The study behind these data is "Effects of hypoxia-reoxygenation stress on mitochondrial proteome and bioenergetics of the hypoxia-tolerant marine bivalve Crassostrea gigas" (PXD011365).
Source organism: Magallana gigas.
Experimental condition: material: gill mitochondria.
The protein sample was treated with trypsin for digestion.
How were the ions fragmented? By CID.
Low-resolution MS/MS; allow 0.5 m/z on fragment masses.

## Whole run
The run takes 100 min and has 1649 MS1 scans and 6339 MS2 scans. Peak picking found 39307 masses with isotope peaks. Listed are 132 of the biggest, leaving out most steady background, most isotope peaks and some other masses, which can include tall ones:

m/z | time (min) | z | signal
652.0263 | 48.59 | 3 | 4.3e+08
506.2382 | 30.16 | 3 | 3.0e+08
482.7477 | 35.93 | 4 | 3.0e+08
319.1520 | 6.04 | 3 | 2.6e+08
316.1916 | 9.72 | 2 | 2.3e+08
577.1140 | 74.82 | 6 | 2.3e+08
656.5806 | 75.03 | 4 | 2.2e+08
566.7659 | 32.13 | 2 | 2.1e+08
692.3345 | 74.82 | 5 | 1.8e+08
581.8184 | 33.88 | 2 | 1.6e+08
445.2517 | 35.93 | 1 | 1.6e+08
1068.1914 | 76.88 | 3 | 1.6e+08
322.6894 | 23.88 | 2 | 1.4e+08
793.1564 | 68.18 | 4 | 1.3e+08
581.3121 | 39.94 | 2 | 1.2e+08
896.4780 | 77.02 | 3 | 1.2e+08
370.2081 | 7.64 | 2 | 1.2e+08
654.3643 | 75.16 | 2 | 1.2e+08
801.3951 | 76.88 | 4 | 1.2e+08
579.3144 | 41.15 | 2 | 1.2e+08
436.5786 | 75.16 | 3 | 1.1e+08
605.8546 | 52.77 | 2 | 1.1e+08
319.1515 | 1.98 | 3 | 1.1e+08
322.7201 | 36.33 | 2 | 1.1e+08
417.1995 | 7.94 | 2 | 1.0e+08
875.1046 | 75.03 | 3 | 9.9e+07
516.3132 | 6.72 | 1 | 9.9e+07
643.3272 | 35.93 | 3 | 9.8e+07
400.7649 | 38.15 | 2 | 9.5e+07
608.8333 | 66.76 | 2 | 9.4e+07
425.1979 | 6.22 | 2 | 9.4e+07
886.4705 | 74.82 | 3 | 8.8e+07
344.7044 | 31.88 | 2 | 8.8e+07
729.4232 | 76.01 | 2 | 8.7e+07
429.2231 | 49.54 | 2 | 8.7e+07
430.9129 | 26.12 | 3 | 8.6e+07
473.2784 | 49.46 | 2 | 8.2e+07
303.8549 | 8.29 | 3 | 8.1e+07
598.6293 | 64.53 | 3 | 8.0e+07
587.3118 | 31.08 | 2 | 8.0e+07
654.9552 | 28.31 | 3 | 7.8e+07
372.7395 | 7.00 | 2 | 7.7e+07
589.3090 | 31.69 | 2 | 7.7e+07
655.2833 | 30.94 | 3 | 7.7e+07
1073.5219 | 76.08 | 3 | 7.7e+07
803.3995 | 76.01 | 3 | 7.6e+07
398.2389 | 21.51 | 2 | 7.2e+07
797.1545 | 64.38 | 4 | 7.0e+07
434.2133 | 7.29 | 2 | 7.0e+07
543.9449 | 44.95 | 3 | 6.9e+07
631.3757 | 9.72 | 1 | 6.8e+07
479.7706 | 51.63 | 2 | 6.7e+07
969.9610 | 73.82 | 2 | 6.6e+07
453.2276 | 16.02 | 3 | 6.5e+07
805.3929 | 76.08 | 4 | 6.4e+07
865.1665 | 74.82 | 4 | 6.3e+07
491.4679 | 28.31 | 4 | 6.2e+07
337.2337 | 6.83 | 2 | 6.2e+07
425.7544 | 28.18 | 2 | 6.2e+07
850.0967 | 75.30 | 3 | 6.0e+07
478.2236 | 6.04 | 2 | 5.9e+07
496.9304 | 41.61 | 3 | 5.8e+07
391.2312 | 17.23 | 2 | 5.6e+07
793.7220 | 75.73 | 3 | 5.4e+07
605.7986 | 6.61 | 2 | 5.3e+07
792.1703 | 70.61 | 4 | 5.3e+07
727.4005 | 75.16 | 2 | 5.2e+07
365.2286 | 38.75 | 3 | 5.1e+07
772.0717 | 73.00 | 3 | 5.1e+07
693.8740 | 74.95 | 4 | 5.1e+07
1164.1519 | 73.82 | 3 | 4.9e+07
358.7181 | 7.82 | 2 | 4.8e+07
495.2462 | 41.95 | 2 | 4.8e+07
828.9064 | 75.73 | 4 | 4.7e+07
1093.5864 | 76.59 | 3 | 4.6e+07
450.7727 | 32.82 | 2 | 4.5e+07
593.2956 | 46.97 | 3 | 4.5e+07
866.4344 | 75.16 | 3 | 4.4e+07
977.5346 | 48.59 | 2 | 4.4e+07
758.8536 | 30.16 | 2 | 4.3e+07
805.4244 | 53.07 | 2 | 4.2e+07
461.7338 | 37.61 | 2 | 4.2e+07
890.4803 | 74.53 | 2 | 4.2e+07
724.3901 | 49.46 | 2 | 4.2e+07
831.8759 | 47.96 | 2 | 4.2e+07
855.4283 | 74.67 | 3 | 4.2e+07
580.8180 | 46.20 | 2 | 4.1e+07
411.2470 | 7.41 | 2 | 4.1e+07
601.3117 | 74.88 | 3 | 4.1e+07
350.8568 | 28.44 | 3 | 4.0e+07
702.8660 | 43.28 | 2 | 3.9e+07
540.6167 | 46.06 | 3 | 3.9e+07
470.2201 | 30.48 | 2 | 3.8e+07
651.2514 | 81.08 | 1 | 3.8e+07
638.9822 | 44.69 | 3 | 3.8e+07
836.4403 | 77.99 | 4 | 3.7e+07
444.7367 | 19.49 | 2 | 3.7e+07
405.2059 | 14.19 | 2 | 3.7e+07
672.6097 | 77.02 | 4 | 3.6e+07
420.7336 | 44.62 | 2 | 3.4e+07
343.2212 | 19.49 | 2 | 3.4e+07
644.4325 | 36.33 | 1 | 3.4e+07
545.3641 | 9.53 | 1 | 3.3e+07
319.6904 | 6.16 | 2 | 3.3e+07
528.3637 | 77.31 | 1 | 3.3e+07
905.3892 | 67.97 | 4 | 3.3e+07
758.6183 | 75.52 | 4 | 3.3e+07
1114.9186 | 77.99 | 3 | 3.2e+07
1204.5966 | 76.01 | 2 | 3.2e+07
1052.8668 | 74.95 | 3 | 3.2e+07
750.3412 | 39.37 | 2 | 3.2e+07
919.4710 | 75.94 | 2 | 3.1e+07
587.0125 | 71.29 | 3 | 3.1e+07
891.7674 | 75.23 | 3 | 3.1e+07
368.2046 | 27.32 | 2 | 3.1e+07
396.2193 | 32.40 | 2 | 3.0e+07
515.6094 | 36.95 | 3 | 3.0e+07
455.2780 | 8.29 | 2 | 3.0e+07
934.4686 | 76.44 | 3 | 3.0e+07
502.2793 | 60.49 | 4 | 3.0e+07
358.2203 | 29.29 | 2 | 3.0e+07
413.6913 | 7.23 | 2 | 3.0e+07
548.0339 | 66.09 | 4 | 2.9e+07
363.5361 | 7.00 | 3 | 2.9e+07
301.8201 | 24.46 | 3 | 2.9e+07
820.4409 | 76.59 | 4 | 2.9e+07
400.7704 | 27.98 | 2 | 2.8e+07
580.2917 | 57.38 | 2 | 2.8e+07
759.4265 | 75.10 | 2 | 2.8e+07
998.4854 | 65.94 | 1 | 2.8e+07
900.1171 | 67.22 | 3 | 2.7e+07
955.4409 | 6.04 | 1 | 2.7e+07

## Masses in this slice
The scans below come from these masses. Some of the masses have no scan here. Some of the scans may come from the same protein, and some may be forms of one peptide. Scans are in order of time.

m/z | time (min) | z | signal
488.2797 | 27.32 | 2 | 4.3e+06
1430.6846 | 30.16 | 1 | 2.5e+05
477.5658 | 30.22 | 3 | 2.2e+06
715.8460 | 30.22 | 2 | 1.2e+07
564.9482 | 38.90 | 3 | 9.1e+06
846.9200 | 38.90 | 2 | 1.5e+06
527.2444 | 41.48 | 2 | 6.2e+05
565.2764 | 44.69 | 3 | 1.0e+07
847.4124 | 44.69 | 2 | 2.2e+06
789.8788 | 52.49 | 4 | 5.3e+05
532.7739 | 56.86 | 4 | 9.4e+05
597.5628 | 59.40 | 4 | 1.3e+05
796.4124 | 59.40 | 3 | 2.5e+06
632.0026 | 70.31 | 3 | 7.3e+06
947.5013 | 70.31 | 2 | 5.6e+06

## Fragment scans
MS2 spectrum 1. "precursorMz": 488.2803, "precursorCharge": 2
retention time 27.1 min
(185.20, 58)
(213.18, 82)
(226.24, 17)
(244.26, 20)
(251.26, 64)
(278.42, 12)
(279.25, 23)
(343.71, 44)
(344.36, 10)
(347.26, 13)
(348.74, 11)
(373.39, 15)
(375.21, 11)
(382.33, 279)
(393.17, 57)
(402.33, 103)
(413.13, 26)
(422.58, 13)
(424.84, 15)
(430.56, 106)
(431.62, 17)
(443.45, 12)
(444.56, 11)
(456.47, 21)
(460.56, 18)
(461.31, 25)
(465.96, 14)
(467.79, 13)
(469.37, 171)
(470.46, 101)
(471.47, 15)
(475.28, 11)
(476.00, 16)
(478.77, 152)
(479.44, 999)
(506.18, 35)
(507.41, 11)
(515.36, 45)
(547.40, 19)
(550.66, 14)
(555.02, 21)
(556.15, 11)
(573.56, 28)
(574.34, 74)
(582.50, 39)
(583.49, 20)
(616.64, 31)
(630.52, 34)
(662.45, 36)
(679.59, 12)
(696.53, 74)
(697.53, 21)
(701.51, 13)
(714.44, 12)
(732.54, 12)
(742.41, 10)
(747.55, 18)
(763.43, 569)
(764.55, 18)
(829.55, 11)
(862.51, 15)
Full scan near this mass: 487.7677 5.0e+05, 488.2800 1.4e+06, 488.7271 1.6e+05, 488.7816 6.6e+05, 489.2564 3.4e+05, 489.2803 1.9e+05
What it could be: {"IVTM[Oxidation]LPASK": "very strong"}
Fragment ions: a2 185.20, b2 213.18, y7++ 382.33, y4 402.33, b4 461.31, prec-H2O++ 479.44, y5 515.36, b5 574.34, y6 662.45, y7 763.43, y7 isotope 764.55

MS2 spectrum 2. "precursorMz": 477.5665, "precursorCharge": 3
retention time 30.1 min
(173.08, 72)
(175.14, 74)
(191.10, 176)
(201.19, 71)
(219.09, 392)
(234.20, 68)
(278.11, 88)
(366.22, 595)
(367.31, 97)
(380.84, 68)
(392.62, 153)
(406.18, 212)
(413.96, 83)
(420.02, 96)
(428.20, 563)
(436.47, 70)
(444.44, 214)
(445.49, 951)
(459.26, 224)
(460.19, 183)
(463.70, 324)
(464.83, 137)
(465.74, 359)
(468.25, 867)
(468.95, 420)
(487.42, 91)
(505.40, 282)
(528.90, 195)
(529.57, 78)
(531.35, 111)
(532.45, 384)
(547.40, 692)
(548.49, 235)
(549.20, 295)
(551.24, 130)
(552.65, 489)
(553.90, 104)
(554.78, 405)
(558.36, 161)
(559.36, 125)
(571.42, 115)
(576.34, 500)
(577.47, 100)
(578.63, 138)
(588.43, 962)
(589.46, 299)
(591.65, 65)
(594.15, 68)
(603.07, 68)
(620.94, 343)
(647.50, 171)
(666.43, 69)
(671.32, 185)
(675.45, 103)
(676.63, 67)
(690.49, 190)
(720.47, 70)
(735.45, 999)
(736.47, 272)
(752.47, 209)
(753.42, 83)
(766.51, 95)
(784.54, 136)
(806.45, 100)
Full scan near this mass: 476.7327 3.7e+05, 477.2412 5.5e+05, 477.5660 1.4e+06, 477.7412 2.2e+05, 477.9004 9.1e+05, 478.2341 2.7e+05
What it could be: {"TASNPAEIAANTDR": "very strong"}
Fragment ions: b2 173.08, y1 175.14, y7++ 380.84, b8++ 392.62, b9++ 428.20, y8++ 445.49, b10++ 463.70, y4 505.40, y10++ 529.57, y5-H2O 558.36, b12++ 571.42, y5 576.34, y5 isotope 577.47, y6 647.50, b7 671.32, b8 784.54

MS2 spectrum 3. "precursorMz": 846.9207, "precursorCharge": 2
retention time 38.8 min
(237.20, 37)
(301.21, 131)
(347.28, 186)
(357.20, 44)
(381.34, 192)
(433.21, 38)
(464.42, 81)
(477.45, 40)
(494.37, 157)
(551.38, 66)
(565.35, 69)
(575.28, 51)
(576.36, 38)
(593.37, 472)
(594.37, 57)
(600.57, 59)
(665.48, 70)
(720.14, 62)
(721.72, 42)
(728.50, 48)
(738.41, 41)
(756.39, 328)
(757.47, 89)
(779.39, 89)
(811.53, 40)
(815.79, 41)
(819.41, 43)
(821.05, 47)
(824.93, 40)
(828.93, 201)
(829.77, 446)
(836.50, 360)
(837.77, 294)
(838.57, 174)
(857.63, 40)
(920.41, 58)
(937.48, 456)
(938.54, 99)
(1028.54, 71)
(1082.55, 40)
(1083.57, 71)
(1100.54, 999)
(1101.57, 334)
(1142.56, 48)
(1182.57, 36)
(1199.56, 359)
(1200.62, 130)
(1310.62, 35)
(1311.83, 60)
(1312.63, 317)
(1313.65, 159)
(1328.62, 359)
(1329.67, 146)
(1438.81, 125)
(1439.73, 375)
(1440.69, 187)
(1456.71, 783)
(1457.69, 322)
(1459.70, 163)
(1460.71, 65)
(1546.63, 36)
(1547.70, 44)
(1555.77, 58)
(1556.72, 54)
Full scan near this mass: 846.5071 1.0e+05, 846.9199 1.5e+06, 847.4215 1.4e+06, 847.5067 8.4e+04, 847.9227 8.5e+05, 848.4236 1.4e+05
What it could be: {"HVQEVYTGNNGIFSK": "very strong"}
Fragment ions: b2 237.20, b3-H2O 347.28, y3 or y7-H2O++ 381.34, y4 or b4 494.37, y5 551.38, a5 565.35, b5-H2O 575.28, b5 593.37, b5 isotope 594.37, y6 665.48, a6 728.50, b6-H2O 738.41, b6 756.39, b6 isotope 757.47, y7 779.39, y8-NH3 819.41, y8 836.50, prec-H2O++ 837.77, y9-NH3 920.41, y9 937.48, y9 isotope 938.54, b9 1028.54, y10-H2O 1082.55, y10-NH3 1083.57, y10 1100.54, y10 isotope 1101.57, b10 1142.56, y11 or b11 1199.56, y12-H2O 1310.62, b12 1312.63, b12 isotope 1313.65, y12 1328.62, y12 isotope 1329.67, y13-NH3 1439.73, y13-NH3 isotope 1440.69, y13 1456.71, y13 isotope 1457.69, b13 1459.70, b13 isotope 1460.71, b14 1546.63, y14 1555.77, y14 isotope 1556.72

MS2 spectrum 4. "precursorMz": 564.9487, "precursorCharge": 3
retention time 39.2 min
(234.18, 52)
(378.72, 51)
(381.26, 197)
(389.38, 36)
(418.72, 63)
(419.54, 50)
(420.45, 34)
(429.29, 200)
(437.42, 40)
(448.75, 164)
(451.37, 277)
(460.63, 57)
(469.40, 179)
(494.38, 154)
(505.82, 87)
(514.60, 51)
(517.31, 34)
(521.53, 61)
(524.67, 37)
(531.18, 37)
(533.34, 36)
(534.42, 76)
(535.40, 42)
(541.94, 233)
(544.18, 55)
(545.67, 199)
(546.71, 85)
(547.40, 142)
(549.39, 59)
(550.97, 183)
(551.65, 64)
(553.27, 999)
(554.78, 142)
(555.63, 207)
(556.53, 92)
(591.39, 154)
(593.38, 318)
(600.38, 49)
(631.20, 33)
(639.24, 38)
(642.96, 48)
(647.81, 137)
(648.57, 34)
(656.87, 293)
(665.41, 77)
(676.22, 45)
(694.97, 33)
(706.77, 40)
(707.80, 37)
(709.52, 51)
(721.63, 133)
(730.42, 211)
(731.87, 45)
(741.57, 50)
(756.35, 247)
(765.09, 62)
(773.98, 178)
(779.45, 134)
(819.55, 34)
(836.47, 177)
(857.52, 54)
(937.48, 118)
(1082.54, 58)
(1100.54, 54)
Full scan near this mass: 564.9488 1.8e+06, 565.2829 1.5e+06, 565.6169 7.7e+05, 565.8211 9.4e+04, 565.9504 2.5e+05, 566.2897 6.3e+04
The same neutral mass as scan 3, in a different charge state and at about the same time. Shared peaks include scan 3's b5, b6, y6, y7, y8, y9 and y10.
What it could be: {"HVQEVYTGNNGIFSK": "very strong"}
Fragment ions: y2 234.18, b6++ 378.72, y3 381.26, y8++ 418.72, b7++ 429.29, b8-H2O++ 448.75, y9++ 469.40, y4 494.38, b9-H2O++ 505.82, y5-H2O 533.34, y5-NH3 534.42, y10-H2O++ 541.94, y10++ 550.97, b11-H2O++ or y11-H2O++ 591.39, b5 593.38, b12-H2O++ 647.81, b12++ 656.87, y6 665.41, b13-H2O++ 721.63, b13++ 730.42, b6 756.35, b14++ 773.98, y7 779.45, y8 836.47, b7 857.52, y9 937.48, y10-H2O 1082.54, y10 1100.54

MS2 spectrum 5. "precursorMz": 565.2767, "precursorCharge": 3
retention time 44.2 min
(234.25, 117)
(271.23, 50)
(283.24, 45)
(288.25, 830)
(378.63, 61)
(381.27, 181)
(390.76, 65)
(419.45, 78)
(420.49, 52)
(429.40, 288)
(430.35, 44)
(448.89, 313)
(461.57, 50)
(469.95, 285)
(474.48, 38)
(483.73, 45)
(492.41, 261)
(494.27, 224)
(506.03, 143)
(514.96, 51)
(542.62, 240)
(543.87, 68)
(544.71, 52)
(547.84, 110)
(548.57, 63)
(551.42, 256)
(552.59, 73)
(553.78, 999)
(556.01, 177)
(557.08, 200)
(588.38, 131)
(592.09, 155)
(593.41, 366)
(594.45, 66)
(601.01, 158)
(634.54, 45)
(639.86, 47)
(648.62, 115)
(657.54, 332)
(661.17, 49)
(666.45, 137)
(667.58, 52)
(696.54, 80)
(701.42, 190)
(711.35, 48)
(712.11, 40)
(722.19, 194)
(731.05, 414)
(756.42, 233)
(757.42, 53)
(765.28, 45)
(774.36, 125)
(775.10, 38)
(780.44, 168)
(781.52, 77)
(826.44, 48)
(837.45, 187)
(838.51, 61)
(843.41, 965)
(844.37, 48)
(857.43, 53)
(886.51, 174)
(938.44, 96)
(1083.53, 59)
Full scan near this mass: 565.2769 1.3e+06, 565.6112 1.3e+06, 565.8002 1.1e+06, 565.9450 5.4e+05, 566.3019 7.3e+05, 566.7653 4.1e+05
Against scan 4, the neutral mass is about 0.98 Da heavier. The peaks in common include that scan's b5, b6, b7, b7++, b14++, y2 and y3.
What it could be: {"HVQEVYTGNN[Deamidated]GIFSK": "strong"}
Fragment ions: y2 234.25, y3 381.27, y7++ 390.76, y8++ 419.45, b7++ 429.40, b8-H2O++ 448.89, y9++ 469.95, b4 or y4 494.27, b9-H2O++ 506.03, b9++ 514.96, y5 or y10++ 551.42, b5 593.41, b5 isotope 594.45, y11++ or b11++ 601.01, b12++ 657.54, y6 666.45, y6 isotope 667.58, b13++ 731.05, b6 756.42, b6 isotope 757.42, b14++ 774.36, y7 780.44, y7 isotope 781.52, y8 837.45, y8 isotope 838.51, b7 857.43, y9 938.44, y10-H2O 1083.53

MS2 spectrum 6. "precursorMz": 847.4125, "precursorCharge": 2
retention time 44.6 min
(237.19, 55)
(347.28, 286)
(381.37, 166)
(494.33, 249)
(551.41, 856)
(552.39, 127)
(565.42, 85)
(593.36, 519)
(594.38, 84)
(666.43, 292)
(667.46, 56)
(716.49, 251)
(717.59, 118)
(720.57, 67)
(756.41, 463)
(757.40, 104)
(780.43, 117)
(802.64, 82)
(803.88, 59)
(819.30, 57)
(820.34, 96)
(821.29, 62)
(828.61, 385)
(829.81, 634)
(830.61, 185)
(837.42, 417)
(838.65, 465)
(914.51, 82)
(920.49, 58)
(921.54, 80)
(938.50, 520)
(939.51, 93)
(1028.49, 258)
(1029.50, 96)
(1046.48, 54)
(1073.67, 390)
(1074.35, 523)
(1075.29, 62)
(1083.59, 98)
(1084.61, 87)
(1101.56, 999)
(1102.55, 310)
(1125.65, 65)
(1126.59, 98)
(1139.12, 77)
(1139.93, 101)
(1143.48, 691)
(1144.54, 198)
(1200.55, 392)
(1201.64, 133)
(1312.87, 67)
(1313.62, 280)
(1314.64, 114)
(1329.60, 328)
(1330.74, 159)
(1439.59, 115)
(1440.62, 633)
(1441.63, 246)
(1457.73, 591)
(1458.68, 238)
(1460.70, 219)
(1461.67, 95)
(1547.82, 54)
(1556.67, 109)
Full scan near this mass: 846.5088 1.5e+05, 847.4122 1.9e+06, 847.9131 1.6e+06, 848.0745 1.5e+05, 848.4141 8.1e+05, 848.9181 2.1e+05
Same neutral mass as scan 5, in a different charge state and at about the same time. The peaks in common include scan 5's b5, b6, y3, y6, y7, y8 and y9.
What it could be: {"HVQEVYTGNN[Deamidated]GIFSK": "very strong"}
Fragment ions: b2 237.19, b3-H2O 347.28, y3 381.37, y4 or b4 494.33, y5 or y10++ 551.41, a5 565.42, b5 593.36, b5 isotope 594.38, y6 666.43, y6 isotope 667.46, y13-H2O++ 720.57, b6 756.41, b6 isotope 757.40, y7 780.43, y8-H2O 819.30, y8-NH3 820.34, y8-NH3 isotope 821.29, y8 837.42, prec-H2O++ 838.65, b8 914.51, y9-H2O 920.49, y9-NH3 921.54, y9 938.50, y9 isotope 939.51, b9 1028.49, b9 isotope 1029.50, y10-H2O 1083.59, y10 1101.56, y10 isotope 1102.55, b10-H2O 1125.65, b10-NH3 1126.59, b10 1143.48, b10 isotope 1144.54, y11 or b11 1200.55, b12 1313.62, b12 isotope 1314.64, y12 1329.60, y12 isotope 1330.74, y13 1457.73, y13 isotope 1458.68, b13 1460.70, b13 isotope 1461.67, b14 1547.82, y14 1556.67

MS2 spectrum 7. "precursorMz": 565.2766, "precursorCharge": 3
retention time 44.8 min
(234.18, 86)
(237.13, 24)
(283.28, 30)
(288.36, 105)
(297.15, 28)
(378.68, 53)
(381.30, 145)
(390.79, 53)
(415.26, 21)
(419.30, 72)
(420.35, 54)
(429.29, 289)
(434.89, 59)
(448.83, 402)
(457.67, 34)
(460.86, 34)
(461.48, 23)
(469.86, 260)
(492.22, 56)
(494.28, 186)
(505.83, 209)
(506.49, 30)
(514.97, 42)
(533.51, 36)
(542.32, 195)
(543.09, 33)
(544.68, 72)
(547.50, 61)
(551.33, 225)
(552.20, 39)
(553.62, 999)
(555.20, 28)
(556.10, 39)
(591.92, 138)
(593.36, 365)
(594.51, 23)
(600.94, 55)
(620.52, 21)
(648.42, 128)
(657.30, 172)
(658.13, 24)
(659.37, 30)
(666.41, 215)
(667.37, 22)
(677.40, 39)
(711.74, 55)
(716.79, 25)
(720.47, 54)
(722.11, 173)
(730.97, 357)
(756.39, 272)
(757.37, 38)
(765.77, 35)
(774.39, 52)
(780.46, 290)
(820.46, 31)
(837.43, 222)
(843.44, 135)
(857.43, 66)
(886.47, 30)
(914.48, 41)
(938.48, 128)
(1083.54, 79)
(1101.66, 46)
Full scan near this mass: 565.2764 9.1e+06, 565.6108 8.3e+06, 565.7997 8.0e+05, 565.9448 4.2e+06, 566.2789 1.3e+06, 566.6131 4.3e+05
Same precursor as scan 5. Recurring here: scan 5's y3, y6, y7, y7++, y8, y8++, y9 and y9++.
What it could be: {"HVQEVYTGNN[Deamidated]GIFSK": "strong"}
Fragment ions: y2 234.18, b2 237.13, b5-H2O++ 288.36, b5++ 297.15, b6++ 378.68, y3 381.30, y7++ 390.79, y8++ 419.30, b7++ 429.29, b8-H2O++ 448.83, b8++ 457.67, y9++ 469.86, y4 or b4 494.28, b9-H2O++ 505.83, b9++ 514.97, y10-H2O++ 542.32, y5 551.33, y5 isotope 552.20, b11-H2O++ or y11-H2O++ 591.92, b5 593.36, b5 isotope 594.51, b12-H2O++ or y6-H2O 648.42, b12++ 657.30, y6 666.41, y6 isotope 667.37, b13-H2O++ 722.11, b13++ 730.97, b6 756.39, b6 isotope 757.37, b14++ 774.39, y7 780.46, y8 837.43, b7 857.43, b8 914.48, y9 938.48, y10-H2O 1083.54, y10 1101.66

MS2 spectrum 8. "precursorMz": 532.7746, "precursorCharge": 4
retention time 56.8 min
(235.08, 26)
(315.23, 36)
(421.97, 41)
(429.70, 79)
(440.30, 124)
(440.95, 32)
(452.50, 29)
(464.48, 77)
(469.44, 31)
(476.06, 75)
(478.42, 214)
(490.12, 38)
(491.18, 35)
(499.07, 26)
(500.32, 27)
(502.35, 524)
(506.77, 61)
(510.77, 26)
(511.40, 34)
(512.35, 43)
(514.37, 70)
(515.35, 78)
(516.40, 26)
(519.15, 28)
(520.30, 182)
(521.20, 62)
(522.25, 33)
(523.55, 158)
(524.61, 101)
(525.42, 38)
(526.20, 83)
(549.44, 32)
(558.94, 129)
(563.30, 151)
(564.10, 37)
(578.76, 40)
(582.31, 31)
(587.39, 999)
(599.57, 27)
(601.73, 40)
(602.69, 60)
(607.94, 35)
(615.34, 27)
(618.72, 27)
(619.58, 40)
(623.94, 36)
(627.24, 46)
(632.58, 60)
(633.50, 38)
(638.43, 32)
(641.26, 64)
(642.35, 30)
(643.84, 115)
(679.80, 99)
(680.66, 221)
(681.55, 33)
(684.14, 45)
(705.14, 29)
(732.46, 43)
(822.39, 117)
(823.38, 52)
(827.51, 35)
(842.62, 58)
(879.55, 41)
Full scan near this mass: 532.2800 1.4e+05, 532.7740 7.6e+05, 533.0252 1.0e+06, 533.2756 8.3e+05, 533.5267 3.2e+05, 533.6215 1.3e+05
What it could be: {"GEKPLIGFIGLGNM[Oxidation]GNHMAR": "moderate", "GEKPLIGFIGLGNMGNHM[Oxidation]AR": "very weak"}
Localization is not certain.
Fragment ions under the best match: b3 315.23, b9++ 478.42, y9++ 502.35, y4 514.37, y10++ 558.94, b11++ 563.30, y11++ 587.39, b6 638.43, y12++ 643.84, b8 842.62

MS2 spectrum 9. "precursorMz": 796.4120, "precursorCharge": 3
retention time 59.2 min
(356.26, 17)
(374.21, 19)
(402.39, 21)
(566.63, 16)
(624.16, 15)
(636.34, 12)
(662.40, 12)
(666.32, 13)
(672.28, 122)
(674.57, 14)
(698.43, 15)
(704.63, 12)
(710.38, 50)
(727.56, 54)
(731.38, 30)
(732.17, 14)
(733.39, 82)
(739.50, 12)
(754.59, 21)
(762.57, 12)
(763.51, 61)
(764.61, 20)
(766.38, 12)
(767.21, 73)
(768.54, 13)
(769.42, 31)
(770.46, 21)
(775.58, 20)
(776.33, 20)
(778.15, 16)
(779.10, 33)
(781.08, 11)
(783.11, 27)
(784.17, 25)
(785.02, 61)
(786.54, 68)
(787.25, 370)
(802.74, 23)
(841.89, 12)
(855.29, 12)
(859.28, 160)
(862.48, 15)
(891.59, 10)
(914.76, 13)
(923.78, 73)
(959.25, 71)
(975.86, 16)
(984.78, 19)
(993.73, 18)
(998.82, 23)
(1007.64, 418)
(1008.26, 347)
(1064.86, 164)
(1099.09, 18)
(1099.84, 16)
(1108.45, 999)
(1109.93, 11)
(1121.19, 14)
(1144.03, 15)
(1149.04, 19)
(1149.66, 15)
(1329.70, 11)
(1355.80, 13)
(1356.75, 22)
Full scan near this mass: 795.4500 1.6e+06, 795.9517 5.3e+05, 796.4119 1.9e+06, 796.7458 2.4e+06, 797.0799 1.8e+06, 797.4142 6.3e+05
Compared with scan 2, the neutral mass is about 956.54 Da heavier. Moved by the same mass, divided by the ion's charge: scan 2's y7++ to 859.28 (y16++ here), y8++ to 923.78 (y17++ here), y10++ to 1007.64 (y19++ here).
What it could be: {"TASNPAEIAANTDRIVTM[Oxidation]LPASK": "very strong"}
Fragment ions: y4 402.39, y19+++ 672.28, y20+++ 710.38, y13++ 731.38, y21-H2O+++ 733.39, b15-H2O++ 754.59, y14++ 767.21, y15++ 802.74, y16++ 859.28, y17++ 923.78, y18++ 959.25, y19-H2O++ 998.82, y19++ 1007.64, y20++ 1064.86, y21++ 1108.45

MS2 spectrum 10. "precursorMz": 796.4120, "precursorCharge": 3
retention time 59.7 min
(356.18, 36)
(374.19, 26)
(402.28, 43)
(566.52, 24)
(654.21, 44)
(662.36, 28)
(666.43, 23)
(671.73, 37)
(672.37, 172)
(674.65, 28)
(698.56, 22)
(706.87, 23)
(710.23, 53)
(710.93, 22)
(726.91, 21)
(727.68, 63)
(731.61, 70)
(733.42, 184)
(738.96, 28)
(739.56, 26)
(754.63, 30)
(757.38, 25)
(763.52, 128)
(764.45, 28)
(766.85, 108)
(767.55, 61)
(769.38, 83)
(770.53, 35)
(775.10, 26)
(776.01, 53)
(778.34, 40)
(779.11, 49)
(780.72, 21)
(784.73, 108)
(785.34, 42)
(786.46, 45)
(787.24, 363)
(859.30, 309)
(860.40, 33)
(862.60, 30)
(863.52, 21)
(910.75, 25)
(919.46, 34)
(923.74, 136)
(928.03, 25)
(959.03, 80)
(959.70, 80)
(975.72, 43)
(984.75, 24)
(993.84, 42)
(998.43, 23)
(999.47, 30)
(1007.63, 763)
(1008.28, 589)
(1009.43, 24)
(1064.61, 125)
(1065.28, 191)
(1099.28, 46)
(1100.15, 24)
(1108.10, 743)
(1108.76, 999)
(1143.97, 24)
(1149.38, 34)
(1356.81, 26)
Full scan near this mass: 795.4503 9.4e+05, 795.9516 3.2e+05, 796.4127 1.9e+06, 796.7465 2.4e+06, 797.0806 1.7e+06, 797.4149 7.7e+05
The same precursor as scan 9. Recurring here: scan 9's y14++, y16++, y17++, y18++, y19++, y19+++, y20++ and y21++.
What it could be: {"TASNPAEIAANTDRIVTM[Oxidation]LPASK": "very strong"}
Fragment ions: b4-H2O 356.18, b4 374.19, y4 402.28, y6 662.36, y19+++ 672.37, y12++ 674.65, b14++ 706.87, y13++ 731.61, y21-H2O+++ or y21-NH3+++ 733.42, y7 or b15++ 763.52, y14++ 766.85, y16++ 859.30, y8 862.60, y17++ 923.74, y18++ 959.03, y9 975.72, y19++ 1007.63, y20++ 1064.61, y21++ 1108.10

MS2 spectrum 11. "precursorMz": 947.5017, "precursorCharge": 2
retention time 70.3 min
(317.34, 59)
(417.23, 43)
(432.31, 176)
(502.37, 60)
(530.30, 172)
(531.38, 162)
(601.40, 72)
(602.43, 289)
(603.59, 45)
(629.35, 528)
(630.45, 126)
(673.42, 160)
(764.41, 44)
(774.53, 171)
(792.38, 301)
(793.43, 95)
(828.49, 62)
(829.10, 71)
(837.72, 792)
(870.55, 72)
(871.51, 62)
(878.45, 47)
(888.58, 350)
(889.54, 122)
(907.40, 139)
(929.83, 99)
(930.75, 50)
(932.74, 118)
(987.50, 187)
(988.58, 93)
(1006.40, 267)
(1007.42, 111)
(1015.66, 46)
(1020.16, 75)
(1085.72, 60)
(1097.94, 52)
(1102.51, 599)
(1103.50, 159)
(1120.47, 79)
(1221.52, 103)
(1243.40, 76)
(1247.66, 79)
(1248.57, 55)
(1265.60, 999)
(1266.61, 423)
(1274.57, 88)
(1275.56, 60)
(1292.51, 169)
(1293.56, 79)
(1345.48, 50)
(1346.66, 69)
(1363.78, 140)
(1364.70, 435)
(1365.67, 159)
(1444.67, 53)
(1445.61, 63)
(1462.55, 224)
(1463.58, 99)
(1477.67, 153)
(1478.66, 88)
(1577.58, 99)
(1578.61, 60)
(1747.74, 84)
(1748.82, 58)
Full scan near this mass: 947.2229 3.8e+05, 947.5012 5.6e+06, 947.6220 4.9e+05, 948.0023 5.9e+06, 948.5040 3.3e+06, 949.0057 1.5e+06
What it could be: {"GYPVLVYDVNTAAVDGLK": "very strong"}
Fragment ions: y3 317.34, b4 417.23, y4 432.31, a5 502.37, b5 530.30, a6 601.40, y6 602.43, y6 isotope 603.59, b6 629.35, b6 isotope 630.45, y7 673.42, a7 764.41, y8 or b7-H2O 774.53, b7 792.38, b7 isotope 793.43, y16-H2O++ 828.49, y16++ 837.72, y9-H2O 870.55, y9 888.58, b8 907.40, y10 987.50, b9 1006.40, b9 isotope 1007.42, y11-NH3 1085.72, y11 1102.51, b10 1120.47, b11 1221.52, y12-H2O 1247.66, y12 1265.60, y12 isotope 1266.61, b12-H2O 1274.57, b12 1292.51, b12 isotope 1293.56, b13-H2O 1345.48, b13 1363.78, y13 1364.70, y13 isotope 1365.67, b14-H2O 1444.67, b14-NH3 1445.61, b14 1462.55, b14 isotope 1463.58, y14 1477.67, y14 isotope 1478.66, b15 1577.58, b15 isotope 1578.61, b17 1747.74, b17 isotope 1748.82

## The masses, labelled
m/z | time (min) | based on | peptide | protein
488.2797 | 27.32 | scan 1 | IVTM[Oxidation]LPASK | 3-hydroxyisobutyrate dehydrogenase (A0A8W8NEE1)
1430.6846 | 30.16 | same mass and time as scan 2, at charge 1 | TASNPAEIAANTDR | 3-hydroxyisobutyrate dehydrogenase (A0A8W8NEE1)
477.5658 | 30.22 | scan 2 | TASNPAEIAANTDR | 3-hydroxyisobutyrate dehydrogenase (A0A8W8NEE1)
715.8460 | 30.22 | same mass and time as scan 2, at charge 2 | TASNPAEIAANTDR | 3-hydroxyisobutyrate dehydrogenase (A0A8W8NEE1)
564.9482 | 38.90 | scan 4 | HVQEVYTGNNGIFSK | 3-hydroxyisobutyrate dehydrogenase (A0A8W8NEE1)
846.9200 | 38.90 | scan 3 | HVQEVYTGNNGIFSK | 3-hydroxyisobutyrate dehydrogenase (A0A8W8NEE1)
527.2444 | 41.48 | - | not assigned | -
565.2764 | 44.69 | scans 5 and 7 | HVQEVYTGNN[Deamidated]GIFSK | 3-hydroxyisobutyrate dehydrogenase (A0A8W8NEE1)
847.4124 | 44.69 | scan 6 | HVQEVYTGNN[Deamidated]GIFSK | 3-hydroxyisobutyrate dehydrogenase (A0A8W8NEE1)
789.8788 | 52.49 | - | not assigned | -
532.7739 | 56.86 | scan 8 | GEKPLIGFIGLGNM[Oxidation]GNHMAR (site uncertain) | 3-hydroxyisobutyrate dehydrogenase (A0A8W8NEE1)
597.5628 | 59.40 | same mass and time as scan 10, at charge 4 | TASNPAEIAANTDRIVTM[Oxidation]LPASK | 3-hydroxyisobutyrate dehydrogenase (A0A8W8NEE1)
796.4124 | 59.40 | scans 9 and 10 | TASNPAEIAANTDRIVTM[Oxidation]LPASK | 3-hydroxyisobutyrate dehydrogenase (A0A8W8NEE1)
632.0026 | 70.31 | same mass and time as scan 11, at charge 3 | GYPVLVYDVNTAAVDGLK | 3-hydroxyisobutyrate dehydrogenase (A0A8W8NEE1)
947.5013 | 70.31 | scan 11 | GYPVLVYDVNTAAVDGLK | 3-hydroxyisobutyrate dehydrogenase (A0A8W8NEE1)

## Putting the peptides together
- Scans 1, 2, 3, 4, 5, 6, 7, 8, 9, 10 and 11: 6 peptides of 3-hydroxyisobutyrate dehydrogenase (A0A8W8NEE1, Magallana gigas). These scans cover residues 40-59, 65-82 and 88-125 of its 351 residues.